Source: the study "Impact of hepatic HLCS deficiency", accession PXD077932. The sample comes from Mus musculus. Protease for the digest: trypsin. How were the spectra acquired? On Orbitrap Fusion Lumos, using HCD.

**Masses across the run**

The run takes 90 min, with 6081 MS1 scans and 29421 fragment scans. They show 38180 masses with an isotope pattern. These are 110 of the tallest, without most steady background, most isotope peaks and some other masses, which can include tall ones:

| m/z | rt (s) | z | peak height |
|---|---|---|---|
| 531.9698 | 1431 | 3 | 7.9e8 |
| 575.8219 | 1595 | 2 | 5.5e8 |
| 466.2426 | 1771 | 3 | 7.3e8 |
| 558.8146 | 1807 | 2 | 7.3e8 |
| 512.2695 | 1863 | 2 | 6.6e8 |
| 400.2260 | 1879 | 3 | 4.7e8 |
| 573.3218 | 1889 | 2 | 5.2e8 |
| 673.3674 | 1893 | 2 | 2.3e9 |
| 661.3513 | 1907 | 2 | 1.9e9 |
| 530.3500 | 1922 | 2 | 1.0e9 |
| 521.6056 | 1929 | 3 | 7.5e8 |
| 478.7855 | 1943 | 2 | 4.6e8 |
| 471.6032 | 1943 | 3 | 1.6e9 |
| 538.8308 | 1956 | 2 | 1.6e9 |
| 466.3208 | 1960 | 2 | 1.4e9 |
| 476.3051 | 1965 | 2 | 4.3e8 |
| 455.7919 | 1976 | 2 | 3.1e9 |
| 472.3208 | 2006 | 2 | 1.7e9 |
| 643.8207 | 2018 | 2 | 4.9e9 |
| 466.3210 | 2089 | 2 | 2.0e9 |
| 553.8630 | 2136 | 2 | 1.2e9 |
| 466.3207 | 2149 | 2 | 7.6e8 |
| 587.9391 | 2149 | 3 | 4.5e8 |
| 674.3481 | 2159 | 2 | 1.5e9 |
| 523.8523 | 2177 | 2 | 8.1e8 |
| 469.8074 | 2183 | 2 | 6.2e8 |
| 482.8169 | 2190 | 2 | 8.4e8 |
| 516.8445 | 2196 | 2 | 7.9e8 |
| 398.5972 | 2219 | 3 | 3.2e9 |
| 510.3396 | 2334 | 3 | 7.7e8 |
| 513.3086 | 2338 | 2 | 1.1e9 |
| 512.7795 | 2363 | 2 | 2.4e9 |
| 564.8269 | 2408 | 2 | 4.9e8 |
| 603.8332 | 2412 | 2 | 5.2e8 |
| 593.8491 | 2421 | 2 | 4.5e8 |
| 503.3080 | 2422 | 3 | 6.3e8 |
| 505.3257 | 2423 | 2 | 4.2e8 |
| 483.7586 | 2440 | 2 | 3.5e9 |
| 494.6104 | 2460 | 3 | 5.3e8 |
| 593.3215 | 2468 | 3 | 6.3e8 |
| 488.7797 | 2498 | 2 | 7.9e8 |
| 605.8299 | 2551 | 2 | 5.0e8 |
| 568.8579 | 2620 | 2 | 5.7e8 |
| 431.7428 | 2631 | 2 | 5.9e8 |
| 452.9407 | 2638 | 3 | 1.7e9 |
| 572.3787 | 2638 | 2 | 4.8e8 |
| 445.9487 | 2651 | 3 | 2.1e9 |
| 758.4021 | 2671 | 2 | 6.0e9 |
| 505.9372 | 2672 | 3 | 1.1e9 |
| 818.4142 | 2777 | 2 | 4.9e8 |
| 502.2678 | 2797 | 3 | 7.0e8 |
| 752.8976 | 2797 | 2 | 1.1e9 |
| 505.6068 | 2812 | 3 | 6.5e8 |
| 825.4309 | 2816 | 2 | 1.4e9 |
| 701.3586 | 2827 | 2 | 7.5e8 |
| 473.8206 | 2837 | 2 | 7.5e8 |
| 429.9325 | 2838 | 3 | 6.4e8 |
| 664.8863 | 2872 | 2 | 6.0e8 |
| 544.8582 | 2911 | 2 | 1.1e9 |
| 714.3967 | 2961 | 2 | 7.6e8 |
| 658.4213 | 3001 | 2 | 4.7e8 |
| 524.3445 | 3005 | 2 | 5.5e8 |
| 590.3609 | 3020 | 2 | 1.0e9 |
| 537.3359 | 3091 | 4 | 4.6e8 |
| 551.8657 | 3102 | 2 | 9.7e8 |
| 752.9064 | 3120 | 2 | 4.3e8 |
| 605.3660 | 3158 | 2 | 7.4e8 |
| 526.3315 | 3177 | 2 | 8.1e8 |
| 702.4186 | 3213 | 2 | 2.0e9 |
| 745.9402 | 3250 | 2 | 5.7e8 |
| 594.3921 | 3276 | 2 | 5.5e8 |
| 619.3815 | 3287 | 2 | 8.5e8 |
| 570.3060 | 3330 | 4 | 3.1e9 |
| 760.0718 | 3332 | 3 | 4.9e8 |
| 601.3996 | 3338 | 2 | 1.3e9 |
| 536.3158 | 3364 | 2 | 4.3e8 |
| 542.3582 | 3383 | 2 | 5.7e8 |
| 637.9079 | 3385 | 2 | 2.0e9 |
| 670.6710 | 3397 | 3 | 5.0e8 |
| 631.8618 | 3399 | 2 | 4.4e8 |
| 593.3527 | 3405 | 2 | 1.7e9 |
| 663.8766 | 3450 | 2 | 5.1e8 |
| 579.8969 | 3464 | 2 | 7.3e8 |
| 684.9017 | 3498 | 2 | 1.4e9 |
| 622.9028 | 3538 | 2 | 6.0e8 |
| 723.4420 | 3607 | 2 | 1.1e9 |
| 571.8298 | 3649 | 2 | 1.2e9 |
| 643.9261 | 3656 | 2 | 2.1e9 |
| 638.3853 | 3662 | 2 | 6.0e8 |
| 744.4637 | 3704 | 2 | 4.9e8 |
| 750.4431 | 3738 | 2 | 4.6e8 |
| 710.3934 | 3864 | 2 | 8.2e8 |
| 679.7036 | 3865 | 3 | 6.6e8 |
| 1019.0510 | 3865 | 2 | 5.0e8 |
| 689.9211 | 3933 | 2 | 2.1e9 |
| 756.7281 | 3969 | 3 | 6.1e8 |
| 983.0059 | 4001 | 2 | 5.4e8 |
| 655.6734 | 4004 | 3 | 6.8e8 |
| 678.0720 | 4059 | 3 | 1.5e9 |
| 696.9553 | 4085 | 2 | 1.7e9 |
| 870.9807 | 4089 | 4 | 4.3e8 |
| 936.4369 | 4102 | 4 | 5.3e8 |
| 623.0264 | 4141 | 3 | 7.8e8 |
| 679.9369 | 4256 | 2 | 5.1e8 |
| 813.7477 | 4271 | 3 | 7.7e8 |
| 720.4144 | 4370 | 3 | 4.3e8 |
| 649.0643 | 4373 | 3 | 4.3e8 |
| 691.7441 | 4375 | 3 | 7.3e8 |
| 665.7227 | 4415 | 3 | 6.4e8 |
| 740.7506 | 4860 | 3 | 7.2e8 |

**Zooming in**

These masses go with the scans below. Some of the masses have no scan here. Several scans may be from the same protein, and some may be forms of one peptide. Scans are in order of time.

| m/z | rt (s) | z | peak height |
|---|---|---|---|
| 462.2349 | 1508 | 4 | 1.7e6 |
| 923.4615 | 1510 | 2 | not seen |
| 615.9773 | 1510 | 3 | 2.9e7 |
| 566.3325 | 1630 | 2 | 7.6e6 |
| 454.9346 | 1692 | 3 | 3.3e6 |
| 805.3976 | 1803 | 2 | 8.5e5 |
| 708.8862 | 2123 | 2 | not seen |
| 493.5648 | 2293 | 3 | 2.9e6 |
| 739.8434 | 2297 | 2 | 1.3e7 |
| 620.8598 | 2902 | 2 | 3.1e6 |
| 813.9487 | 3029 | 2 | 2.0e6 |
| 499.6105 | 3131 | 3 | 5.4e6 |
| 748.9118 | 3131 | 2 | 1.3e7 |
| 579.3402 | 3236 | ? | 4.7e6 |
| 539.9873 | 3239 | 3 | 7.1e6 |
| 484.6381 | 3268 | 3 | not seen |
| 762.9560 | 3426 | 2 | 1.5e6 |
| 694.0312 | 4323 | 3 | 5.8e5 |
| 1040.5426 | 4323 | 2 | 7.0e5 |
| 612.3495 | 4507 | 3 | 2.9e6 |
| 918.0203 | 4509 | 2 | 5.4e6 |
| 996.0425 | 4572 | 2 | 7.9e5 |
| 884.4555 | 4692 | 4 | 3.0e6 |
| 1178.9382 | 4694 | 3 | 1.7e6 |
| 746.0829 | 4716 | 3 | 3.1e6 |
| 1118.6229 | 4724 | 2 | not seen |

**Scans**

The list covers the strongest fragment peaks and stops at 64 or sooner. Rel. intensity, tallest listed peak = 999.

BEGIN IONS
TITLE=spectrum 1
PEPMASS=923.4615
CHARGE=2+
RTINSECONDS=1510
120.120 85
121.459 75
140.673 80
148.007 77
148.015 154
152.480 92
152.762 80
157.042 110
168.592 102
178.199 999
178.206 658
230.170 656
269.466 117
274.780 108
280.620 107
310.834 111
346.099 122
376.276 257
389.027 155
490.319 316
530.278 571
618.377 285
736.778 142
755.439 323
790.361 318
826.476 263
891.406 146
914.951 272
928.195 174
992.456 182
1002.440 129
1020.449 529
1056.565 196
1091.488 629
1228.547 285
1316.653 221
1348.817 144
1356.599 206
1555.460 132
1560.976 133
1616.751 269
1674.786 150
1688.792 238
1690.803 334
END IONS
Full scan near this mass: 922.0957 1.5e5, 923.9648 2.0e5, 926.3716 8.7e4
Peak annotations:
- 376.276: y1 +K[TMT6plex]
- 490.319: y2 +N
- 618.377: y3 +Q
- 755.439: y4 +H
- 826.476: y5 +A
- 1056.565: y7 +TE
- 1316.653: y9 +ME
- 530.278: b3 +[TMT6plex]-GQD
- 790.361: b5 +ME
- 891.406: b6 +T
- 1020.449: b7 +E
- 1091.488: b8 +A
- 1228.547: b9 +H
- 1356.599: b10 +Q
- 1002.440: b7-H2O
- 992.456: a7
- 914.951: prec-NH3²⁺
- 230.170: cleaved tag
Sequences that fit:
1. [TMT6plex]-GQDMETEAHQNK[TMT6plex] [99%]
Protein: Transmembrane emp24 domain-containing protein 2 (Tmed2, Q9R0Q3)

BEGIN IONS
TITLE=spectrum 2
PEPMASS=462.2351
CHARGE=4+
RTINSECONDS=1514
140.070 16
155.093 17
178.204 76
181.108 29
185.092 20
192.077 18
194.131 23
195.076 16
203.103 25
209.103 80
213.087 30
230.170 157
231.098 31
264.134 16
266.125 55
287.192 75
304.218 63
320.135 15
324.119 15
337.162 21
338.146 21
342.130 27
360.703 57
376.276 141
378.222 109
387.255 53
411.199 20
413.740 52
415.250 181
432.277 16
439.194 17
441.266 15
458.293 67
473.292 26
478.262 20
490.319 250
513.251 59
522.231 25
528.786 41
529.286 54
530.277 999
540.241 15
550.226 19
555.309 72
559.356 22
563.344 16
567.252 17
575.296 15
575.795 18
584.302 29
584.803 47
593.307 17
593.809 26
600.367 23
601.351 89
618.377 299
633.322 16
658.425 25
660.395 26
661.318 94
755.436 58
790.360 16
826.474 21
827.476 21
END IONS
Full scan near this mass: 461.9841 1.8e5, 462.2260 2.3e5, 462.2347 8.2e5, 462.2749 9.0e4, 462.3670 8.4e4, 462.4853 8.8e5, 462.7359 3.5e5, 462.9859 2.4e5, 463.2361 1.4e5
Same neutral mass as scan 1, at another charge and at about the same time. Shared peaks include that scan's b3, b5, y1, y2, y3, y4 and y5.
Peak annotations:
- 376.276: y1 +K[TMT6plex]
- 490.319: y2 +N
- 618.377: y3 +Q
- 755.436: y4 +H
- 378.222: y4²⁺
- 826.474: y5 +A
- 413.740: y5²⁺
- 478.262: y6²⁺ +E
- 528.786: y7²⁺ +T
- 593.307: y8²⁺ +E
- 287.192: b1 +[TMT6plex]-G
- 415.250: b2 +Q
- 530.277: b3 +D
- 661.318: b4 +M
- 790.360: b5 +E
- 473.292: y2-NH3
- 600.367: y3-H2O
- 601.351: y3-NH3
- 584.302: y8-H2O²⁺
- 513.251: b3-NH3
- 387.255: a2
- 633.322: a4
- 181.108: internal-AH-CO
- 203.103: internal-ET-CO
- 209.103: internal-AH
- 213.087: internal-ET-H2O
- 231.098: internal-ET
- 266.125: internal-HQ
- 320.135: internal-EAH-H2O
- 337.162: internal-AHQ
- 338.146: internal-EAH
- 439.194: internal-TEAH
- 230.170: cleaved tag
- 529.286: y7²⁺ M+1
- 827.476: y5 M+1
Sequences that fit:
1. [TMT6plex]-GQDMETEAHQNK[TMT6plex] [99%]
Protein: Transmembrane emp24 domain-containing protein 2 (Tmed2, Q9R0Q3)

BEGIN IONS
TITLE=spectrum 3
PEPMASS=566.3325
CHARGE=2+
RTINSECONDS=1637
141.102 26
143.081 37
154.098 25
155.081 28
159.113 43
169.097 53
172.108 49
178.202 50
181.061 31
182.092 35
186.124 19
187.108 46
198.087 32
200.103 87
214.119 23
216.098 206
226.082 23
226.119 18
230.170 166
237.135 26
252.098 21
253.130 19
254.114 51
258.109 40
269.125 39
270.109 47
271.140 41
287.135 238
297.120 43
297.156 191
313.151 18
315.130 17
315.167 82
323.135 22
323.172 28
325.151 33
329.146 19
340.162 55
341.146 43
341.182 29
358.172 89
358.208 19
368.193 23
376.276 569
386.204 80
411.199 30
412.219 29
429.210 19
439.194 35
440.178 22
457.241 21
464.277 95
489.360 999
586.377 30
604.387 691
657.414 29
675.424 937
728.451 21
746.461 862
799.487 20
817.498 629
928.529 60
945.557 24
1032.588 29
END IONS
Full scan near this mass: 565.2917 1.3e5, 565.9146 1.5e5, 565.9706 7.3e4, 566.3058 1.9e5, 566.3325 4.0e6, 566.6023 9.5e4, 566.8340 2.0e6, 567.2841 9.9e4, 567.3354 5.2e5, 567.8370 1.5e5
Peak annotations:
- 376.276: y1 +K[TMT6plex]
- 489.360: y2 +L
- 675.424: y4 +GE
- 746.461: y5 +A
- 817.498: y6 +A
- 315.167: b4
- 386.204: b5 +A
- 457.241: b6 +A
- 657.414: y4-H2O
- 728.451: y5-H2O
- 799.487: y6-H2O
- 297.156: b4-H2O
- 368.193: b5-H2O
- 358.208: a5
- 143.081: internal-AA
- 200.103: internal-GAA
- 258.109: internal-AGE
- 329.146: internal-AAGE
- 230.170: cleaved tag
Sequences that fit:
1. GSLGAAGELK[TMT6plex] [98%]
Protein: AHNAK nucleoprotein (Ahnak, E9Q616)

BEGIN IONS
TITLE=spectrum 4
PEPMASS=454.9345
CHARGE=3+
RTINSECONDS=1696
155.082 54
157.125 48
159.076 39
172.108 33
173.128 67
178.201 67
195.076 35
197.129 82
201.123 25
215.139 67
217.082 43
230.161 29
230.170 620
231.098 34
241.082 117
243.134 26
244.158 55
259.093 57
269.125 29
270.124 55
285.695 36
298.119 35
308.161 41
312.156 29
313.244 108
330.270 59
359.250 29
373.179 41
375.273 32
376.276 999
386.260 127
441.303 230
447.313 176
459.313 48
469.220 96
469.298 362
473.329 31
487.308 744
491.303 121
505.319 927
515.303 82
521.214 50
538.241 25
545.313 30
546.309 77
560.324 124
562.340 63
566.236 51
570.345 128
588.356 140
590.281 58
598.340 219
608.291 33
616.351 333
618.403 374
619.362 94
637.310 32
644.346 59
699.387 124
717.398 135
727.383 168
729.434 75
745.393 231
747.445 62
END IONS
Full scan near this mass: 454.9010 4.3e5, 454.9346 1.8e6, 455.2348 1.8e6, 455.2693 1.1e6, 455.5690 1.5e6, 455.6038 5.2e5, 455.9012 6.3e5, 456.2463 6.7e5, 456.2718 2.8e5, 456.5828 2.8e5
Peak annotations:
- 376.276: y1 +K[TMT6plex]
- 505.319: y2 +E
- 618.403: y3 +L
- 747.445: y4 +E
- 487.308: b2 +EK[TMT6plex]
- 244.158: b2²⁺
- 616.351: b3 +E
- 745.393: b4 +E
- 359.250: y1-NH3
- 729.434: y4-H2O
- 469.298: b2-H2O
- 598.340: b3-H2O
- 727.383: b4-H2O
- 459.313: a2
- 588.356: a3
- 717.398: a4
- 215.139: internal-EL-CO
- 231.098: internal-EE-CO
- 241.082: internal-EE-H2O
- 243.134: internal-EL
- 259.093: internal-EE
- 230.170: cleaved tag
Sequences that fit:
1. EK[TMT6plex]EELEK[TMT6plex] [95%]
Protein: Eukaryotic translation initiation factor 5B (Eif5b, Q05D44) (or a close relative)

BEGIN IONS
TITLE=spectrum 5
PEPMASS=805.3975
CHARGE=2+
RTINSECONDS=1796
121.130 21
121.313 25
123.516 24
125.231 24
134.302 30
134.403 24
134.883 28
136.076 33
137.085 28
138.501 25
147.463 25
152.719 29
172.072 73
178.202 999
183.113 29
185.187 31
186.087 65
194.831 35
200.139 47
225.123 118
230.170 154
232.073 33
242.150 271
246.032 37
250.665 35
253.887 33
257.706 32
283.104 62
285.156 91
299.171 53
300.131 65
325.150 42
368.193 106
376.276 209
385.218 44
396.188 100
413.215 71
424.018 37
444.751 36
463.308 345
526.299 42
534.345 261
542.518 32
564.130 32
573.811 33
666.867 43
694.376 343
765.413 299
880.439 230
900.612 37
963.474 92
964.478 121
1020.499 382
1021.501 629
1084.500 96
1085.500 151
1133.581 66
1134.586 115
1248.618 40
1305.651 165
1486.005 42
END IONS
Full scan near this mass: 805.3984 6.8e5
Peak annotations:
- 376.276: y1 +K[TMT6plex]
- 463.308: y2 +S
- 534.345: y3 +A
- 694.376: y4 +C[Carbamidomethyl]
- 765.413: y5 +A
- 880.439: y6 +D
- 1084.500: y8 +GM[Oxidation]
- 242.150: b2 +LQ
- 299.171: b3 +G
- 413.215: b4 +N
- 526.299: b5 +I
- 963.474: y7-CH4SO
- 1020.499: y8-CH4SO
- 1133.581: y9-CH4SO
- 225.123: b2-NH3
- 396.188: b4-NH3
- 385.218: a4
- 285.156: internal-GNI
- 300.131: internal-QGN
- 230.170: cleaved tag
Sequences that fit:
1. LQGNIGM[Oxidation]DAC[Carbamidomethyl]ASK[TMT6plex] [99%]
Protein: AHNAK nucleoprotein (Ahnak, E9Q616)

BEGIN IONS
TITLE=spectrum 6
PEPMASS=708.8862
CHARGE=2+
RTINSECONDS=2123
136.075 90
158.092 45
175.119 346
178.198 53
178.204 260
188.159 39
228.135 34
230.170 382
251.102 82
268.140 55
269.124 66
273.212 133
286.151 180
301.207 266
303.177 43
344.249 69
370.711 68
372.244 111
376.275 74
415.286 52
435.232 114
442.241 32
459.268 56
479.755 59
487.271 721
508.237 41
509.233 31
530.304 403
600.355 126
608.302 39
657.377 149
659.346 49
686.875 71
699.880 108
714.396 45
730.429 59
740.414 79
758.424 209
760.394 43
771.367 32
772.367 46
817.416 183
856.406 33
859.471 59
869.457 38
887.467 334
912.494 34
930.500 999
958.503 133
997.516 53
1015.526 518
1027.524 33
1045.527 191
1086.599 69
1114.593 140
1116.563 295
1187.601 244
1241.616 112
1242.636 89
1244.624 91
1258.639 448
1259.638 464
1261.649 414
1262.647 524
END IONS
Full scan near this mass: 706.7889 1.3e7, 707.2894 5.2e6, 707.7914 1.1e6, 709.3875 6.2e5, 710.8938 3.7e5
Peak annotations:
- 175.119: y1 +R
- 303.177: y2 +Q
- 459.268: y4 +GV
- 530.304: y5 +A
- 659.346: y6 +E
- 760.394: y7 +T
- 817.416: y8 +G
- 930.500: y9 +L
- 1045.527: y10 +D
- 1116.563: y11 +A
- 301.207: b1 +[TMT6plex]-A
- 372.244: b2 +A
- 487.271: b3 +D
- 600.355: b4 +L
- 657.377: b5 +G
- 758.424: b6 +T
- 887.467: b7 +E
- 958.503: b8 +A
- 1015.526: b9 +G
- 1114.593: b10 +V
- 158.092: y1-NH3
- 286.151: y2-NH3
- 442.241: y4-NH3
- 912.494: y9-H2O
- 1027.524: y10-H2O
- 740.414: b6-H2O
- 869.457: b7-H2O
- 997.516: b9-H2O
- 273.212: a1
- 344.249: a2
- 730.429: a6
- 859.471: a7
- 1086.599: a10
- 699.880: prec-H2O²⁺
- 228.135: internal-VQ
- 230.170: cleaved tag
Sequences that fit:
1. [TMT6plex]-AADLGTEAGVQR [99%]
Protein: Sepiapterin reductase (Spr, Q64105)

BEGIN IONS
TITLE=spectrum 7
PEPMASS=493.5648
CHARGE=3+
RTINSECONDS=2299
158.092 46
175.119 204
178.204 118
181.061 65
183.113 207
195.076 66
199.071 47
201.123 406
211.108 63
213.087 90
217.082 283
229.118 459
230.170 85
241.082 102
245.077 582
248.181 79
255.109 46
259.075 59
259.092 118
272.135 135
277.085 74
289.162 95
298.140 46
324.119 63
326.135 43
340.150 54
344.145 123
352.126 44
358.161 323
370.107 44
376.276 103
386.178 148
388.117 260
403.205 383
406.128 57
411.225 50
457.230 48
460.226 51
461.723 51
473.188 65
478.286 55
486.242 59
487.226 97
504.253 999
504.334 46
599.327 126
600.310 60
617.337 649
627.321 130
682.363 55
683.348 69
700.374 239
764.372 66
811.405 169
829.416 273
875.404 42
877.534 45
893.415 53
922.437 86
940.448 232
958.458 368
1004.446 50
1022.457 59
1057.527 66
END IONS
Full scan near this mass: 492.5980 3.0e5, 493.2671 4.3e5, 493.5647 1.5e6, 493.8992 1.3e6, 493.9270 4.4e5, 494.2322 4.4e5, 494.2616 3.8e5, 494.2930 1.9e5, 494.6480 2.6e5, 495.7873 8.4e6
Peak annotations:
- 175.119: y1 +R
- 289.162: y2 +N
- 403.205: y3 +N
- 504.253: y4 +T
- 617.337: y5 +L
- 764.372: y6 +M[Oxidation]
- 893.415: y7 +E
- 1022.457: y8 +E
- 229.118: b2 +ID
- 358.161: b3 +E
- 457.230: b4 +V
- 158.092: y1-NH3
- 272.135: y2-NH3
- 386.178: y3-NH3
- 486.242: y4-H2O
- 487.226: y4-NH3
- 599.327: y5-H2O
- 600.310: y5-NH3
- 700.374: y6-CH4SO
- 829.416: y7-CH4SO
- 875.404: y7-H2O
- 958.458: y8-CH4SO
- 1004.446: y8-H2O
- 1057.527: y9-CH4SO
- 211.108: b2-H2O
- 340.150: b3-H2O
- 201.123: a2
- 217.082: internal-DE-CO
- 241.082: internal-EE-H2O
- 245.077: internal-DE
- 259.075: internal-EM[Oxidation]-H2O
- 259.092: internal-EE
- 277.085: internal-EM[Oxidation]
- 326.135: internal-DEV-H2O
- 344.145: internal-DEV
- 388.117: internal-EEM[Oxidation]-H2O
- 406.128: internal-EEM[Oxidation]
- 473.188: internal-DEVE
Sequences that fit:
1. IDEVEEM[Oxidation]LTNNR [99%]
Protein: NADH dehydrogenase [ubiquinone] iron-sulfur protein 2, mitochondrial (Ndufs2, Q91WD5)

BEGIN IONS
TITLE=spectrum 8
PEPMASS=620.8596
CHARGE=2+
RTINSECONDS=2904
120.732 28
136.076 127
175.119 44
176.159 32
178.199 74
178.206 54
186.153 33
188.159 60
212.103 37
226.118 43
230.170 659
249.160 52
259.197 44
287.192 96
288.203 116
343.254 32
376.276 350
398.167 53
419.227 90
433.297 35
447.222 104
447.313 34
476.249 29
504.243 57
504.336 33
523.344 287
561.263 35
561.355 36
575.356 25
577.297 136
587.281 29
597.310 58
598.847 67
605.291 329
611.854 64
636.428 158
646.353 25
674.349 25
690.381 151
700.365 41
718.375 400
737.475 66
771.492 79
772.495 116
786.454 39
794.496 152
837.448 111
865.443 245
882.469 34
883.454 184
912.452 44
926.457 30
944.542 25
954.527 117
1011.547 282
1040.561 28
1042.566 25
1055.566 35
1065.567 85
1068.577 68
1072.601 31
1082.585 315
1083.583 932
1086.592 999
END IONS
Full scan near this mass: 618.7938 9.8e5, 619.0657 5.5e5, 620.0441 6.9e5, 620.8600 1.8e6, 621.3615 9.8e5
Peak annotations:
- 376.276: y1 +K[TMT6plex]
- 523.344: y2 +F
- 636.428: y3 +L
- 737.475: y4 +T
- 794.496: y5 +G
- 954.527: y6 +C[Carbamidomethyl]
- 287.192: b1 +[TMT6plex]-G
- 447.222: b2 +C[Carbamidomethyl]
- 504.243: b3 +G
- 605.291: b4 +T
- 718.375: b5 +L
- 865.443: b6 +F
- 587.281: b4-H2O
- 700.365: b5-H2O
- 259.197: a1
- 419.227: a2
- 476.249: a3
- 577.297: a4
- 690.381: a5
- 837.448: a6
- 611.854: prec-H2O²⁺
- 230.170: cleaved tag
Sequences that fit:
1. [TMT6plex]-GC[Carbamidomethyl]GTLFK[TMT6plex] [99%]
Protein: N-acetylglutamate synthase, mitochondrial (Nags, Q8R4H7)

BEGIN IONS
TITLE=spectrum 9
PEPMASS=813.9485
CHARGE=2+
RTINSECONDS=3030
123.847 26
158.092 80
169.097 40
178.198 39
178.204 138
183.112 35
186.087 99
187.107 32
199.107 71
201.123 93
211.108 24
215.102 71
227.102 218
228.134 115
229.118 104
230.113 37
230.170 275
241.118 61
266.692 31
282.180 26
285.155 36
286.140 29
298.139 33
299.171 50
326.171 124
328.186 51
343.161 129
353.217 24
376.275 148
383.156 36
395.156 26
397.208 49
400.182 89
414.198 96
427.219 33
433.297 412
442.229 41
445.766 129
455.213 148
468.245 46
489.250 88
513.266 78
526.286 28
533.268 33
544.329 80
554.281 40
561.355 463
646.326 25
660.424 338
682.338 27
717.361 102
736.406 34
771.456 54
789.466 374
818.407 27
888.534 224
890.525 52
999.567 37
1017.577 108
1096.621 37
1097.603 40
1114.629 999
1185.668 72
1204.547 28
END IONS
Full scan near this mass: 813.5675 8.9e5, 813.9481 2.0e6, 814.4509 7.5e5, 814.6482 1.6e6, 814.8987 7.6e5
Peak annotations:
- 376.275: y1 +K[TMT6plex]
- 433.297: y2 +G
- 561.355: y3 +Q
- 660.424: y4 +V
- 789.466: y5 +E
- 888.534: y6 +V
- 1017.577: y7 +E
- 1114.629: y8 +P
- 1185.668: y9 +A
- 215.102: b2 +VD
- 328.186: b3 +I
- 442.229: b4 +N
- 513.266: b5 +A
- 544.329: y3-NH3
- 771.456: y5-H2O
- 999.567: y7-H2O
- 1096.621: y8-H2O
- 1097.603: y8-NH3
- 187.107: a2
- 158.092: internal-NA-CO
- 169.097: internal-AP
- 186.087: internal-NA
- 199.107: internal-PE-CO
- 201.123: internal-DI-CO
- 227.102: internal-PE
- 228.134: internal-IN
- 229.118: internal-DI
- 285.155: internal-VQG
- 298.139: internal-APE
- 299.171: internal-INA
- 326.171: internal-PEV
- 343.161: internal-DIN
- 397.208: internal-APEV
- 414.198: internal-DINA
- 455.213: internal-PEVE
- 554.281: internal-PEVEV
- 682.338: internal-PEVEVQ
- 230.170: cleaved tag
Sequences that fit:
1. VDINAPEVEVQGK[TMT6plex] [99%]
Protein: AHNAK nucleoprotein (Ahnak, E9Q616)

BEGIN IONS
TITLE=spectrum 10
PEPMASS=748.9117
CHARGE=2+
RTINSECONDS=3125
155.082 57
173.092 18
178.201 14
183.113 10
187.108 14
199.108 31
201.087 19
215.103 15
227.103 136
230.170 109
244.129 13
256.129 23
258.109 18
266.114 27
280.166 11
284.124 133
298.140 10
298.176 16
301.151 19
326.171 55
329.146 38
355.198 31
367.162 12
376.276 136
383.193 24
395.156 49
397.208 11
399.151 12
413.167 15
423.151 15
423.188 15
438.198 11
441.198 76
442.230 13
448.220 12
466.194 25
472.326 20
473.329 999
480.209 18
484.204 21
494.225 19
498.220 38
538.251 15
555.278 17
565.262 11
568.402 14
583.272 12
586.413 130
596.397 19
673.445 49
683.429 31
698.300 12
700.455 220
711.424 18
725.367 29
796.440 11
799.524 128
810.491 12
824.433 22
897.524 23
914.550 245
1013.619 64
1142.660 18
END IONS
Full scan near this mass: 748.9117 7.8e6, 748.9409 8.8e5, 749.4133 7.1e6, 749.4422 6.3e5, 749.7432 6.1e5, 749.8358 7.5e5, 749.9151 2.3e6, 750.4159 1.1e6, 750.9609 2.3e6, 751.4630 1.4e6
Peak annotations:
- 376.276: y1 +K[TMT6plex]
- 473.329: y2 +P
- 586.413: y3 +L
- 700.455: y4 +N
- 799.524: y5 +V
- 914.550: y6 +D
- 1013.619: y7 +V
- 1142.660: y8 +E
- 201.087: b2 +AE
- 258.109: b3 +G
- 484.204: b5 +PE
- 583.272: b6 +V
- 698.300: b7 +D
- 568.402: y3-H2O
- 683.429: y4-NH3
- 897.524: y6-NH3
- 466.194: b5-H2O
- 565.262: b6-H2O
- 173.092: a2
- 555.278: a6
- 155.082: internal-GP
- 187.108: internal-VD-CO
- 199.108: internal-PE-CO
- 215.103: internal-VD
- 227.103: internal-PE
- 266.114: internal-EGP-H2O
- 284.124: internal-EGP
- 326.171: internal-PEV
- 329.146: internal-DVN
- 383.193: internal-GPEV
- 413.167: internal-EGPE
- 441.198: internal-PEVD
- 442.230: internal-DVNL
- 230.170: cleaved tag
Sequences that fit:
1. AEGPEVDVNLPK[TMT6plex] [99%]
Protein: AHNAK nucleoprotein (Ahnak, E9Q616)

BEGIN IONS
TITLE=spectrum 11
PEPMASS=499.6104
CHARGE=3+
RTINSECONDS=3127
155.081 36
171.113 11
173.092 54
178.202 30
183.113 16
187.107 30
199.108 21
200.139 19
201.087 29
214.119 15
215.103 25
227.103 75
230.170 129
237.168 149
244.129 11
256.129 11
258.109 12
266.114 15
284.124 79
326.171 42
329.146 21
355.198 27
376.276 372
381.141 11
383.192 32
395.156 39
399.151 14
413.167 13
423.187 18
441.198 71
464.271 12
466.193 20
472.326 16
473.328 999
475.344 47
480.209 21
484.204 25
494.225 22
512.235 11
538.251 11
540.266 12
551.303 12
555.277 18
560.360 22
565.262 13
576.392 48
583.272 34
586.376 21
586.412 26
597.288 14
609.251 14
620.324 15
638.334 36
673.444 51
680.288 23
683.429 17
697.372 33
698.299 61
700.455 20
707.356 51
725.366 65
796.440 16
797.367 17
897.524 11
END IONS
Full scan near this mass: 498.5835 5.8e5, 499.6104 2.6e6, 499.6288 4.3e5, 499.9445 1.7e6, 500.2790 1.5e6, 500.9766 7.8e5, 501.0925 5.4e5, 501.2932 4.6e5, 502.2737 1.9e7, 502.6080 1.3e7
The same neutral mass as scan 10, at another charge and at about the same time. Recurring here: scan 10's b3, b5, b6, b7, y1, y2, y3 and y4.
Peak annotations:
- 376.276: y1 +K[TMT6plex]
- 473.328: y2 +P
- 237.168: y2²⁺
- 586.412: y3 +L
- 700.455: y4 +N
- 201.087: b2 +AE
- 258.109: b3 +G
- 484.204: b5 +PE
- 583.272: b6 +V
- 698.299: b7 +D
- 797.367: b8 +V
- 683.429: y4-NH3
- 897.524: y6-NH3
- 466.193: b5-H2O
- 565.262: b6-H2O
- 680.288: b7-H2O
- 173.092: a2
- 555.277: a6
- 155.081: internal-GP
- 187.107: internal-VD-CO
- 199.108: internal-PE-CO
- 214.119: internal-VN
- 215.103: internal-VD
- 227.103: internal-PE
- 266.114: internal-EGP-H2O
- 284.124: internal-EGP
- 326.171: internal-PEV
- 329.146: internal-DVN
- 383.192: internal-GPEV
- 413.167: internal-EGPE
- 441.198: internal-PEVD
- 540.266: internal-PEVDV
- 230.170: cleaved tag
Sequences that fit:
1. AEGPEVDVNLPK[TMT6plex] [99%]
Protein: AHNAK nucleoprotein (Ahnak, E9Q616)

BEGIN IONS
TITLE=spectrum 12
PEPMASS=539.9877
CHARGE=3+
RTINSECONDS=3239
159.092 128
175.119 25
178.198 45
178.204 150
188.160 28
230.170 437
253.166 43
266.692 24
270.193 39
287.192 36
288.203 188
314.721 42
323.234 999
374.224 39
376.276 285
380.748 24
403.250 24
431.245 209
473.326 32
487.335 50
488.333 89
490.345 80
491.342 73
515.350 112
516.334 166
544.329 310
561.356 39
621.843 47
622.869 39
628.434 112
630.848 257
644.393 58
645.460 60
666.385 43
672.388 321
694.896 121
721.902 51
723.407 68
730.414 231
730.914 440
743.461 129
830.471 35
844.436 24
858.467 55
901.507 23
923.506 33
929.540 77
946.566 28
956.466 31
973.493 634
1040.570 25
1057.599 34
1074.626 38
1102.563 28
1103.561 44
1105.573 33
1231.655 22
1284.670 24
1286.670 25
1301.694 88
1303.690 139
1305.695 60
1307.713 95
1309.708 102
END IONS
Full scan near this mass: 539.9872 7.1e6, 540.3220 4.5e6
Peak annotations:
- 376.276: y1 +K[TMT6plex]
- 266.692: y2²⁺ +R
- 645.460: y3 +L
- 323.234: y3²⁺
- 380.748: y4²⁺ +D
- 946.566: y5 +W
- 1074.626: y6 +Q
- 622.869: y8²⁺ +GI
- 666.385: y9²⁺ +S
- 287.192: b1 +[TMT6plex]-G
- 374.224: b2 +S
- 431.245: b3 +G
- 544.329: b4 +I
- 672.388: b5 +Q
- 858.467: b6 +W
- 973.493: b7 +D
- 621.843: b9²⁺ +LR
- 515.350: y2-NH3
- 628.434: y3-NH3
- 314.721: y3-NH3²⁺
- 743.461: y4-NH3
- 929.540: y5-NH3
- 1057.599: y6-NH3
- 956.466: b7-NH3
- 403.250: a3
- 516.334: a4
- 644.393: a5
- 830.471: a6
- 270.193: internal-LR
- 159.092: imm W
- 230.170: cleaved tag
Sequences that fit:
1. [TMT6plex]-GSGIQWDLRK[TMT6plex] [99%]
Protein: NADH dehydrogenase [ubiquinone] iron-sulfur protein 2, mitochondrial (Ndufs2, Q91WD5)

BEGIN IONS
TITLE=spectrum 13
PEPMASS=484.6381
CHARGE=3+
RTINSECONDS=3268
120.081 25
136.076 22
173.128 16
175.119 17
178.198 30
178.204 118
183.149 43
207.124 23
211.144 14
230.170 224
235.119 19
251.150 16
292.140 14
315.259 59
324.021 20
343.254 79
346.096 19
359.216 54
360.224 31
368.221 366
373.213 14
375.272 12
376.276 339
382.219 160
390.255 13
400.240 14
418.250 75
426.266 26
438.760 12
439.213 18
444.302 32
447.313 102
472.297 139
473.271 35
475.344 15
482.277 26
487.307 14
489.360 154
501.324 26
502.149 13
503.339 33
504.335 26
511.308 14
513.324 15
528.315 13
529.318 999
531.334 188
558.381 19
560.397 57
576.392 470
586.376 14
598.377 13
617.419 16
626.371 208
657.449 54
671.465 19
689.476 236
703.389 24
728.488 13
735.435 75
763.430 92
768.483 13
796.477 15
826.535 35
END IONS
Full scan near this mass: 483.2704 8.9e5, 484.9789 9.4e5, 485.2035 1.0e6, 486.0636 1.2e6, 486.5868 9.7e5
Peak annotations:
- 376.276: y1 +K[TMT6plex]
- 489.360: y2 +L
- 576.392: y3 +S
- 689.476: y4 +L
- 826.535: y5 +H
- 343.254: b1 +[TMT6plex]-L
- 472.297: b2 +E
- 529.318: b3 +G
- 626.371: b4 +P
- 763.430: b5 +H
- 382.219: b5²⁺
- 438.760: b6²⁺ +L
- 482.277: b7²⁺ +S
- 558.381: y3-H2O
- 671.465: y4-H2O
- 511.308: b3-H2O
- 373.213: b5-H2O²⁺
- 473.271: b7-H2O²⁺
- 315.259: a1
- 444.302: a2
- 501.324: a3
- 598.377: a4
- 735.435: a5
- 207.124: internal-PH-CO
- 235.119: internal-PH
- 251.150: internal-HL
- 292.140: internal-GPH
- 230.170: cleaved tag
Sequences that fit:
1. [TMT6plex]-LEGPHLSLK[TMT6plex] [99%]
Protein: AHNAK nucleoprotein (Ahnak, E9Q616)

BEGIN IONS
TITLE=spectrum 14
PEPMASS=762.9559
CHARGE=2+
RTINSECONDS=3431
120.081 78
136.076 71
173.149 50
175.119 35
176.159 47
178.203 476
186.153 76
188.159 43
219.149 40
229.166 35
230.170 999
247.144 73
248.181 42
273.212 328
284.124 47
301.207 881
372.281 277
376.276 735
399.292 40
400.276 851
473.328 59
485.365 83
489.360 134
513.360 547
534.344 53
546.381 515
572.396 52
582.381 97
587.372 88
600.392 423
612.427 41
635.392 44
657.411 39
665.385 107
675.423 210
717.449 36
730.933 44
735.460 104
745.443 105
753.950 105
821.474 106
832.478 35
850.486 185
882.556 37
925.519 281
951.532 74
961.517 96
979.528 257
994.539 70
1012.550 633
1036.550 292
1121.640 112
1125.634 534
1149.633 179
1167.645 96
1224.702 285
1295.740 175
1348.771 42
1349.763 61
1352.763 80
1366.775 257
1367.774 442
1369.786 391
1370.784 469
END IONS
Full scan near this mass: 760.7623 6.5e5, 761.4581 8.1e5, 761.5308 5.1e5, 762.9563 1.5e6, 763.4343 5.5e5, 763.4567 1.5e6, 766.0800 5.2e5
Peak annotations:
- 376.276: y1 +K[TMT6plex]
- 489.360: y2 +L
- 546.381: y3 +G
- 675.423: y4 +E
- 925.519: y6 +YS
- 1012.550: y7 +S
- 1125.634: y8 +L
- 1224.702: y9 +V
- 301.207: b1 +[TMT6plex]-A
- 400.276: b2 +V
- 513.360: b3 +L
- 600.392: b4 +S
- 850.486: b6 +YS
- 979.528: b7 +E
- 1036.550: b8 +G
- 1149.633: b9 +L
- 657.411: y4-H2O
- 994.539: y7-H2O
- 582.381: b4-H2O
- 745.443: b5-H2O
- 832.478: b6-H2O
- 961.517: b7-H2O
- 273.212: a1
- 372.281: a2
- 485.365: a3
- 572.396: a4
- 951.532: a7
- 1121.640: a9
- 753.950: prec-H2O²⁺
- 136.076: imm Y
- 230.170: cleaved tag
Sequences that fit:
1. [TMT6plex]-AVLSYSEGLK[TMT6plex] [99%]
Protein: Tetratricopeptide repeat protein 4 (Ttc4, Q8R3H9)

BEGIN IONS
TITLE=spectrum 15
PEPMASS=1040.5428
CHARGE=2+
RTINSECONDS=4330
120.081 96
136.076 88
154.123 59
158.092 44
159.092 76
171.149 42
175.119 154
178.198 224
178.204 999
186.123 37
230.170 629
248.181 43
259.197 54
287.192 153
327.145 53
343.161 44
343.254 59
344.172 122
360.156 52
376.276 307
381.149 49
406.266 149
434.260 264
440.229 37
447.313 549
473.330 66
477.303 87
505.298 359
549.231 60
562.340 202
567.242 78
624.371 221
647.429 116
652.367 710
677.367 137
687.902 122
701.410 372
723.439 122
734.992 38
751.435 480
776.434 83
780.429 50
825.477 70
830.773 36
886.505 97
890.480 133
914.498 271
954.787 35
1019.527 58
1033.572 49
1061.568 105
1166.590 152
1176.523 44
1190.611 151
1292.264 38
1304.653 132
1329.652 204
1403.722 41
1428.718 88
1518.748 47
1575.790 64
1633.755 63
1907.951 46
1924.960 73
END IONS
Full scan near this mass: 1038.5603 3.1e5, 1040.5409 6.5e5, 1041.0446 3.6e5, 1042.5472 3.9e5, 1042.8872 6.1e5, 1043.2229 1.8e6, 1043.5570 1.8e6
Peak annotations:
- 376.276: y1 +K[TMT6plex]
- 447.313: y2 +A
- 562.340: y3 +D
- 677.367: y4 +D
- 776.434: y5 +V
- 890.480: y6 +N
- 1019.527: y7 +E
- 1166.590: y8 +F
- 1329.652: y9 +Y
- 1428.718: y10 +V
- 1575.790: y11 +F
- 287.192: b1 +[TMT6plex]-G
- 434.260: b2 +F
- 505.298: b3 +A
- 652.367: b4 +F
- 751.435: b5 +V
- 914.498: b6 +Y
- 1061.568: b7 +F
- 1190.611: b8 +E
- 1304.653: b9 +N
- 1403.722: b10 +V
- 1518.748: b11 +D
- 259.197: a1
- 406.266: a2
- 477.303: a3
- 624.371: a4
- 723.439: a5
- 886.505: a6
- 1033.572: a7
- 343.161: internal-ENV
- 120.081: imm F
- 136.076: imm Y
- 230.170: cleaved tag
Sequences that fit:
1. [TMT6plex]-GFAFVYFENVDDAK[TMT6plex] [99%]
Protein: Transformer-2 protein homolog beta (Tra2b, P62996)

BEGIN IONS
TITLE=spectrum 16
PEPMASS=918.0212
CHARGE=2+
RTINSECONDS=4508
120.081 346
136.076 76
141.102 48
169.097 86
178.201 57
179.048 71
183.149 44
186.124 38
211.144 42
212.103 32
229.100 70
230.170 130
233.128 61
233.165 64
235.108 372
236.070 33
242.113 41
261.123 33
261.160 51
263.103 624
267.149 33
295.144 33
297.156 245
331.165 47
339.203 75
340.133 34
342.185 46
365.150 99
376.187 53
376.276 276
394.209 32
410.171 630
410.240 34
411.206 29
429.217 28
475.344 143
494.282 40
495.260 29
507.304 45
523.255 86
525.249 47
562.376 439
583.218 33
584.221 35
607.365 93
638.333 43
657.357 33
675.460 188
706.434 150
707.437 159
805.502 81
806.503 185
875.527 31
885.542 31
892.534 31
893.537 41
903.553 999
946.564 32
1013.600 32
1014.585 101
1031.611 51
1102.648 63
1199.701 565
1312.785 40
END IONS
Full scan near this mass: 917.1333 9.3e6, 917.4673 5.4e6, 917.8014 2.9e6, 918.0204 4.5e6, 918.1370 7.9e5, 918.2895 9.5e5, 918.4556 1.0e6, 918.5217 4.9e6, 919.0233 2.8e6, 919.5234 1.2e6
Peak annotations:
- 376.276: y1 +K[TMT6plex]
- 475.344: y2 +V
- 562.376: y3 +S
- 675.460: y4 +I
- 806.503: y5 +M
- 903.553: y6 +P
- 1031.611: y7 +Q
- 1102.648: y8 +A
- 1199.701: y9 +P
- 1312.785: y10 +L
- 263.103: b2 +DF
- 410.171: b3 +F
- 523.255: b4 +L
- 885.542: y6-H2O
- 1013.600: y7-H2O
- 1014.585: y7-NH3
- 507.304: y7-H2O²⁺
- 235.108: a2
- 495.260: a4
- 141.102: internal-PA-CO
- 169.097: internal-PA
- 183.149: internal-LP-CO
- 211.144: internal-LP
- 229.100: internal-PM
- 233.165: internal-FL-CO
- 261.160: internal-FL
- 267.149: internal-FF-CO
- 295.144: internal-FF
- 297.156: internal-PAQ
- 342.185: internal-PMI
- 394.209: internal-PAQP
- 410.240: internal-LPAQ
- 429.217: internal-PMIS
- 525.249: internal-PAQPM
- 638.333: internal-PAQPMI
- 120.081: imm F
- 230.170: cleaved tag
Sequences that fit:
1. DFFLLPAQPMISVK[TMT6plex] [99%]
Protein: Kynurenine 3-monooxygenase (Kmo, Q91WN4)

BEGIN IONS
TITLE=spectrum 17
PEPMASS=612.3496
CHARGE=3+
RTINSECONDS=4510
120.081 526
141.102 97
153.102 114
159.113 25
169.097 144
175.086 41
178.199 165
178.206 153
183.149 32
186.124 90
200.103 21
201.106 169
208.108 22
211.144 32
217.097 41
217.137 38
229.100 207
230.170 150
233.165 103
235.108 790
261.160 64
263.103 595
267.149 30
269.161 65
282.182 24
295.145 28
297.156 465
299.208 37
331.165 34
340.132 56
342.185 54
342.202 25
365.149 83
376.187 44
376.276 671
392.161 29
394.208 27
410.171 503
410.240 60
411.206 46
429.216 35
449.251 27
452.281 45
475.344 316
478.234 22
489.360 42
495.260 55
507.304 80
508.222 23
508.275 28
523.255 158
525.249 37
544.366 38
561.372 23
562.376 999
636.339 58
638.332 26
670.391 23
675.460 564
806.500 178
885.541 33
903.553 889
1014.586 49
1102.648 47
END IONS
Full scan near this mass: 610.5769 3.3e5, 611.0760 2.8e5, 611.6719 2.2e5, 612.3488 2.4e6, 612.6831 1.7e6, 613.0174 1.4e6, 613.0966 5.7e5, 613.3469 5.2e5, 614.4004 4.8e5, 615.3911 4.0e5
The same neutral mass as scan 16, at another charge and at about the same time. Shared peaks include scan 16's b4, y1, y2, y3, y4, y5, y6 and y8.
Peak annotations:
- 376.276: y1 +K[TMT6plex]
- 475.344: y2 +V
- 562.376: y3 +S
- 675.460: y4 +I
- 806.500: y5 +M
- 903.553: y6 +P
- 452.281: y6²⁺
- 1102.648: y8 +AQ
- 263.103: b2 +DF
- 410.171: b3 +F
- 523.255: b4 +L
- 636.339: b5 +L
- 544.366: y3-H2O
- 885.541: y6-H2O
- 1014.586: y7-NH3
- 507.304: y7-H2O²⁺
- 392.161: b3-H2O
- 235.108: a2
- 495.260: a4
- 141.102: internal-PA-CO
- 169.097: internal-PA
- 183.149: internal-LP-CO
- 200.103: internal-AQ
- 201.106: internal-PM-CO
- 211.144: internal-LP
- 229.100: internal-PM
- 233.165: internal-FL-CO
- 261.160: internal-FL
- 267.149: internal-FF-CO
- 282.182: internal-LPA
- 295.145: internal-FF
- 297.156: internal-PAQ
- 342.185: internal-PMI
- 394.208: internal-PAQP
- 410.240: internal-LPAQ
- 429.216: internal-PMIS
- 525.249: internal-PAQPM
- 638.332: internal-PAQPMI
- 120.081: imm F
- 230.170: cleaved tag
Sequences that fit:
1. DFFLLPAQPMISVK[TMT6plex] [99%]
Protein: Kynurenine 3-monooxygenase (Kmo, Q91WN4)

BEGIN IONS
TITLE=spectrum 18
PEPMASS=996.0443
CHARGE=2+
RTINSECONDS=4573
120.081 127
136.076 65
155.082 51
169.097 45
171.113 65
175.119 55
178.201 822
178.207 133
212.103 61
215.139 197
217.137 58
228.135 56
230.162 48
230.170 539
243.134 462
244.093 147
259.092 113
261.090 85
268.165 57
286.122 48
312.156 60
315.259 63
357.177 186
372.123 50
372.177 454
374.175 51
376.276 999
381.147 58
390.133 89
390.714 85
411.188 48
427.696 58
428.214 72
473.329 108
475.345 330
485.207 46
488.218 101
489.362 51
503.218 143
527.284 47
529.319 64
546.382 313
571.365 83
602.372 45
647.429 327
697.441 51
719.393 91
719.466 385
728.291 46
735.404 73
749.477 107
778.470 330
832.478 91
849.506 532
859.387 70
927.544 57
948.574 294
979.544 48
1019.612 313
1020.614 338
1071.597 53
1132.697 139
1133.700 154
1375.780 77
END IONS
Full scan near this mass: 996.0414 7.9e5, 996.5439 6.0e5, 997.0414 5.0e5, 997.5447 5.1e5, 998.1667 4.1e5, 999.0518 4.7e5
Peak annotations:
- 376.276: y1 +K[TMT6plex]
- 475.345: y2 +V
- 546.382: y3 +A
- 647.429: y4 +T
- 778.470: y5 +M
- 849.506: y6 +A
- 948.574: y7 +V
- 1019.612: y8 +A
- 1132.697: y9 +L
- 1375.780: y11 +NE
- 243.134: b2 +LE
- 372.177: b3 +E
- 503.218: b4 +M
- 859.387: b7 +INE
- 832.478: y6-NH3
- 485.207: b4-H2O
- 215.139: a2
- 171.113: internal-AV
- 228.135: internal-IN
- 244.093: internal-NE
- 259.092: internal-EE
- 261.090: internal-EM
- 357.177: internal-INE
- 372.123: internal-EEM-H2O
- 374.175: internal-EMI
- 390.133: internal-EEM
- 428.214: internal-NELA
- 488.218: internal-EMIN
- 230.170: cleaved tag
- 1020.614: y8 M+1
- 1133.700: y9 M+1
Sequences that fit:
1. LEEMINELAVAMTAVK[TMT6plex] [99%]
Protein: Transmembrane emp24 domain-containing protein 2 (Tmed2, Q9R0Q3)

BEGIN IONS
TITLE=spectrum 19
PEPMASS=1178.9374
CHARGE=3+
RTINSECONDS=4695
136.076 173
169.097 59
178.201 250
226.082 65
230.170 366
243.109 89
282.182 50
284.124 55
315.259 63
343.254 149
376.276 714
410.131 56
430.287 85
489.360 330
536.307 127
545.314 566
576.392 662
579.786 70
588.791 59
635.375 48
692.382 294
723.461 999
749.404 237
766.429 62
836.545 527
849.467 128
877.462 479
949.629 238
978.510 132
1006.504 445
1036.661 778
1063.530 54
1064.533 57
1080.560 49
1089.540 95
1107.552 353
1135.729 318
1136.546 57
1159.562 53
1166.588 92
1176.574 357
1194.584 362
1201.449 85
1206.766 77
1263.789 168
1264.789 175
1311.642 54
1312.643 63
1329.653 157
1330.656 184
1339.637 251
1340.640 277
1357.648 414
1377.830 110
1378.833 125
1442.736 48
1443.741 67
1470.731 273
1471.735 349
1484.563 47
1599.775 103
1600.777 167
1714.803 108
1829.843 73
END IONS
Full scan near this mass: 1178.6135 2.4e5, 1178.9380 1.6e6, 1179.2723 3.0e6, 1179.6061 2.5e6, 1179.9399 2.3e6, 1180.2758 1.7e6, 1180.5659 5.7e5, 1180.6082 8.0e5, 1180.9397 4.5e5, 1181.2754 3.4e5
Peak annotations:
- 376.276: y1 +K[TMT6plex]
- 489.360: y2 +L
- 576.392: y3 +S
- 723.461: y4 +F
- 836.545: y5 +I
- 949.629: y6 +L
- 1036.661: y7 +S
- 1135.729: y8 +V
- 1206.766: y9 +A
- 1263.789: y10 +G
- 1377.830: y11 +N
- 343.254: b1 +[TMT6plex]-L
- 430.287: b2 +S
- 545.314: b3 +D
- 692.382: b4 +F
- 749.404: b5 +G
- 877.462: b6 +Q
- 1006.504: b7 +E
- 1107.552: b8 +T
- 1194.584: b9 +S
- 1357.648: b10 +Y
- 1470.731: b11 +I
- 1599.775: b12 +E
- 1714.803: b13 +D
- 1089.540: b8-H2O
- 1176.574: b9-H2O
- 1339.637: b10-H2O
- 315.259: a1
- 849.467: a6
- 978.510: a7
- 1166.588: a9
- 1329.653: a10
- 1442.736: a11
- 243.109: internal-NQ
- 136.076: imm Y
- 230.170: cleaved tag
- 1264.789: y10 M+1
- 1330.656: a10 M+1
- 1340.640: b10-H2O M+1
- 1378.833: y11 M+1
- 1443.741: a11 M+1
- 1471.735: b11 M+1
- 1600.777: b12 M+1
Sequences that fit:
1. [TMT6plex]-LSDFGQETSYIEDNSNQNGAVSLIFSLK[TMT6plex] [99%]
Protein: Phenylalanine-4-hydroxylase (Pah, P16331)

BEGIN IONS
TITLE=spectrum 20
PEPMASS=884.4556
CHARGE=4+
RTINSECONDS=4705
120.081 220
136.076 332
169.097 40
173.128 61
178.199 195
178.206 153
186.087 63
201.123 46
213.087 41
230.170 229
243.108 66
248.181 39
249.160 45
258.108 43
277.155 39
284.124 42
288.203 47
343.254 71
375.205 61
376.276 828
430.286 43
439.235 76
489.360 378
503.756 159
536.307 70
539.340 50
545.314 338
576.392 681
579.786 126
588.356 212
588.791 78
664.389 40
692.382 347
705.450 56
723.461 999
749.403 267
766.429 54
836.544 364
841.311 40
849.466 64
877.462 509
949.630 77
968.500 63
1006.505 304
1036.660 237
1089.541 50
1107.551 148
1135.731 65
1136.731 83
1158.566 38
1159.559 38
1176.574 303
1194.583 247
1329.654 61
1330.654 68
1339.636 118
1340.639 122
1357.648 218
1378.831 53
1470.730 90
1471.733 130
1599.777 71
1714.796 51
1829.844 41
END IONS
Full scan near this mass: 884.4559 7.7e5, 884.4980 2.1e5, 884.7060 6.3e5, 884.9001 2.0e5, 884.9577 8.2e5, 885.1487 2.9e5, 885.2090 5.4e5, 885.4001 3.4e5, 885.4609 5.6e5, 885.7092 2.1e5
The same neutral mass as scan 19, in a different charge state and at about the same time. Shared peaks include that scan's y1, y2, y3, y4, y5, y6, y7 and y8.
Peak annotations:
- 376.276: y1 +K[TMT6plex]
- 489.360: y2 +L
- 576.392: y3 +S
- 723.461: y4 +F
- 836.544: y5 +I
- 949.630: y6 +L
- 1036.660: y7 +S
- 1135.731: y8 +V
- 343.254: b1 +[TMT6plex]-L
- 430.286: b2 +S
- 545.314: b3 +D
- 692.382: b4 +F
- 749.403: b5 +G
- 877.462: b6 +Q
- 1006.505: b7 +E
- 1107.551: b8 +T
- 1194.583: b9 +S
- 1357.648: b10 +Y
- 1470.730: b11 +I
- 1599.777: b12 +E
- 1714.796: b13 +D
- 705.450: y4-H2O
- 1089.541: b8-H2O
- 1176.574: b9-H2O
- 1339.636: b10-H2O
- 664.389: a4
- 849.466: a6
- 1329.654: a10
- 173.128: internal-SL-CO
- 186.087: internal-GQ
- 201.123: internal-SL
- 243.108: internal-NQ
- 249.160: internal-YI-CO
- 258.108: internal-QE
- 277.155: internal-YI
- 120.081: imm F
- 136.076: imm Y
- 230.170: cleaved tag
- 1136.731: y8 M+1
- 1330.654: a10 M+1
- 1340.639: b10-H2O M+1
- 1471.733: b11 M+1
Sequences that fit:
1. [TMT6plex]-LSDFGQETSYIEDNSNQNGAVSLIFSLK[TMT6plex] [99%]
Protein: Phenylalanine-4-hydroxylase (Pah, P16331)

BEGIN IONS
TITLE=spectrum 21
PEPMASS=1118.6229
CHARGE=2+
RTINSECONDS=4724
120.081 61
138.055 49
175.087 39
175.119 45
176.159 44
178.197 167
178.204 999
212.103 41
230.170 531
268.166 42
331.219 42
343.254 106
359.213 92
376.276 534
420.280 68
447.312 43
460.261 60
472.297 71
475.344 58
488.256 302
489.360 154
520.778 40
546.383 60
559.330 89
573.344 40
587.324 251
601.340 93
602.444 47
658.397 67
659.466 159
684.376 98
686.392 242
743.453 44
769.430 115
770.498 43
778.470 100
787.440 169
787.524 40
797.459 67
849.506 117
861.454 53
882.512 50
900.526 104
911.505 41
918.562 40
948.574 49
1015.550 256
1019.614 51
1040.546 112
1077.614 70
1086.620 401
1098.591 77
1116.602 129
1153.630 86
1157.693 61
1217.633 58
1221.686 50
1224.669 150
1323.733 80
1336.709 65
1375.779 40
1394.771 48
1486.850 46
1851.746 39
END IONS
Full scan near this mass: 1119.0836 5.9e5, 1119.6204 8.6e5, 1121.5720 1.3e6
Compared with scan 18, this peptide measures about 245.16 Da heavier. The peaks in common include scan 18's y1, y2, y3, y5, y6, y7, y8 and y11.
Peak annotations:
- 376.276: y1 +K[TMT6plex]
- 475.344: y2 +V
- 546.383: y3 +A
- 778.470: y5 +MT
- 849.506: y6 +A
- 948.574: y7 +V
- 1019.614: y8 +A
- 1375.779: y11 +NEL
- 343.254: b1 +[TMT6plex]-L
- 472.297: b2 +E
- 601.340: b3 +E
- 861.454: b5 +M[Oxidation]I
- 1217.633: b8 +NEL
- 684.376: b4-CH4SO
- 797.459: b5-CH4SO
- 911.505: b6-CH4SO
- 1040.546: b7-CH4SO
- 1153.630: b8-CH4SO
- 1224.669: b9-CH4SO
- 1323.733: b10-CH4SO
- 1394.771: b11-CH4SO
- 573.344: a3
- 1086.620: prec-CH4SO²⁺
- 230.170: cleaved tag
Sequences that fit:
1. [TMT6plex]-LEEM[Oxidation]INELAVAMTAVK[TMT6plex] [99%]
Protein: Transmembrane emp24 domain-containing protein 2 (Tmed2, Q9R0Q3)
Looks chimeric with: [TMT6plex]-EEVVTIDTWM[Oxidation]QGLLK[TMT6plex] [z=2] - b2 488.256, y2 489.360, b3 587.324, y3 602.444, y4 659.466, b4 686.392, b5 787.440, y5 787.524, b6 900.526, b7 1015.550, b8 1116.602, y8 1221.686, y9 1336.709

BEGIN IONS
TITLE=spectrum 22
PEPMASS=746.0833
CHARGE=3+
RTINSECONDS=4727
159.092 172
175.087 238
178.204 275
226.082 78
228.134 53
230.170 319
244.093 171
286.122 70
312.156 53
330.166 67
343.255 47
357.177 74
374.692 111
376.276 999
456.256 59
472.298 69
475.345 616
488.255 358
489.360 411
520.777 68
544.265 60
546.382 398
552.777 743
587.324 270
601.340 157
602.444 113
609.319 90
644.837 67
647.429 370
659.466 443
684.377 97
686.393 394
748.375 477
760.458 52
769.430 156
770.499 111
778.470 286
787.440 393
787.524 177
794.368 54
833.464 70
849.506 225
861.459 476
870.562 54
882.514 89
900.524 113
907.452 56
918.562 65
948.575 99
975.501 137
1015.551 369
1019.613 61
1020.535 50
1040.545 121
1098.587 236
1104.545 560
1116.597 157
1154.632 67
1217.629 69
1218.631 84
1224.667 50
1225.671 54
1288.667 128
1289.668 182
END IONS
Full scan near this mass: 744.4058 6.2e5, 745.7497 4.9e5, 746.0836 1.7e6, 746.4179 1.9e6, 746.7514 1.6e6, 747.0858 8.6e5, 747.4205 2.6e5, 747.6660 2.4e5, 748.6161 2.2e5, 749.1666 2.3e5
Same neutral mass as scan 21, in a different charge state and at about the same time. The peaks in common include that scan's b8, y1, y2, y3, y5, y6, y7 and y8.
Peak annotations:
- 376.276: y1 +K[TMT6plex]
- 475.345: y2 +V
- 546.382: y3 +A
- 647.429: y4 +T
- 778.470: y5 +M
- 849.506: y6 +A
- 948.575: y7 +V
- 1019.613: y8 +A
- 343.255: b1 +[TMT6plex]-L
- 472.298: b2 +E
- 601.340: b3 +E
- 748.375: b4 +M[Oxidation]
- 861.459: b5 +I
- 975.501: b6 +N
- 1104.545: b7 +E
- 1217.629: b8 +L
- 1288.667: b9 +A
- 760.458: y5-H2O
- 684.377: b4-CH4SO
- 1040.545: b7-CH4SO
- 1224.667: b9-CH4SO
- 833.464: a5
- 226.082: internal-NE-H2O
- 228.134: internal-IN
- 244.093: internal-NE
- 357.177: internal-INE
- 230.170: cleaved tag
- 1218.631: b8 M+1
- 1225.671: b9-CH4SO M+1
- 1289.668: b9 M+1
Sequences that fit:
1. [TMT6plex]-LEEM[Oxidation]INELAVAMTAVK[TMT6plex] [99%]
Protein: Transmembrane emp24 domain-containing protein 2 (Tmed2, Q9R0Q3)

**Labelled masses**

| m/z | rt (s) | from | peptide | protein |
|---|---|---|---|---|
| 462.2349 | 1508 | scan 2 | [TMT6plex]-GQDMETEAHQNK[TMT6plex] | Tmed2 |
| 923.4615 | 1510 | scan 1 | [TMT6plex]-GQDMETEAHQNK[TMT6plex] | Tmed2 |
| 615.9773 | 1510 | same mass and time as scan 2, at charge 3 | [TMT6plex]-GQDMETEAHQNK[TMT6plex] | Tmed2 |
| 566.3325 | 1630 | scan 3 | GSLGAAGELK[TMT6plex] | Ahnak |
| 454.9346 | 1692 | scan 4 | EK[TMT6plex]EELEK[TMT6plex] | Eif5b (or a close relative) |
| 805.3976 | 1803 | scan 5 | LQGNIGM[Oxidation]DAC[Carbamidomethyl]ASK[TMT6plex] | Ahnak |
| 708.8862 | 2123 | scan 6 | [TMT6plex]-AADLGTEAGVQR | Spr |
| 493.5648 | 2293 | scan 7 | IDEVEEM[Oxidation]LTNNR | Ndufs2 |
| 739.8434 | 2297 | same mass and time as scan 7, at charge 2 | IDEVEEM[Oxidation]LTNNR | Ndufs2 |
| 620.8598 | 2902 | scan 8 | [TMT6plex]-GC[Carbamidomethyl]GTLFK[TMT6plex] | Nags |
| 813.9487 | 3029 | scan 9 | VDINAPEVEVQGK[TMT6plex] | Ahnak |
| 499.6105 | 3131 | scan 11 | AEGPEVDVNLPK[TMT6plex] | Ahnak |
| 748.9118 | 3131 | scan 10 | AEGPEVDVNLPK[TMT6plex] | Ahnak |
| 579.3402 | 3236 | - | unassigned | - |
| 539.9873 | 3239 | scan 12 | [TMT6plex]-GSGIQWDLRK[TMT6plex] | Ndufs2 |
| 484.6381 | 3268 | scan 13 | [TMT6plex]-LEGPHLSLK[TMT6plex] | Ahnak |
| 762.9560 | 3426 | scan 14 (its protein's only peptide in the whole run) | [TMT6plex]-AVLSYSEGLK[TMT6plex] | Ttc4 (rests on one peptide) |
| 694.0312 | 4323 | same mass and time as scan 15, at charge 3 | [TMT6plex]-GFAFVYFENVDDAK[TMT6plex] | Tra2b |
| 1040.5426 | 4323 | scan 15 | [TMT6plex]-GFAFVYFENVDDAK[TMT6plex] | Tra2b |
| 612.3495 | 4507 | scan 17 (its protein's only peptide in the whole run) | DFFLLPAQPMISVK[TMT6plex] | Kmo (rests on one peptide) |
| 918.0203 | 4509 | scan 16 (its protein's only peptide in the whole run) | DFFLLPAQPMISVK[TMT6plex] | Kmo (rests on one peptide) |
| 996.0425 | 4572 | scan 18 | LEEMINELAVAMTAVK[TMT6plex] | Tmed2 |
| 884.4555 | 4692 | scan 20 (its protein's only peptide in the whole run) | [TMT6plex]-LSDFGQETSYIEDNSNQNGAVSLIFSLK[TMT6plex] | Pah (rests on one peptide) |
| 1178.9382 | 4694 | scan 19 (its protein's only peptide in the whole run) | [TMT6plex]-LSDFGQETSYIEDNSNQNGAVSLIFSLK[TMT6plex] | Pah (rests on one peptide) |
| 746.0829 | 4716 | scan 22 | [TMT6plex]-LEEM[Oxidation]INELAVAMTAVK[TMT6plex] | Tmed2 |
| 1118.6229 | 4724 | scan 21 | [TMT6plex]-LEEM[Oxidation]INELAVAMTAVK[TMT6plex] | Tmed2 |

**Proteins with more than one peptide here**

- Scans 1, 2, 18, 21 and 22: 2 peptides of Transmembrane emp24 domain-containing protein 2 (Tmed2, Q9R0Q3). These scans cover residues 118-145 of its 201 residues.
- Scans 3, 5, 9, 10, 11 and 13: 5 peptides of AHNAK nucleoprotein (Ahnak, E9Q616). These scans cover residues 397-409, 763-774, 3113-3125, 5053-5061 and 5243-5252 of its 5656 residues.
- Scans 7 and 12: 2 peptides of NADH dehydrogenase [ubiquinone] iron-sulfur protein 2, mitochondrial (Ndufs2, Q91WD5). These scans cover residues 255-266 and 295-304 of its 463 residues.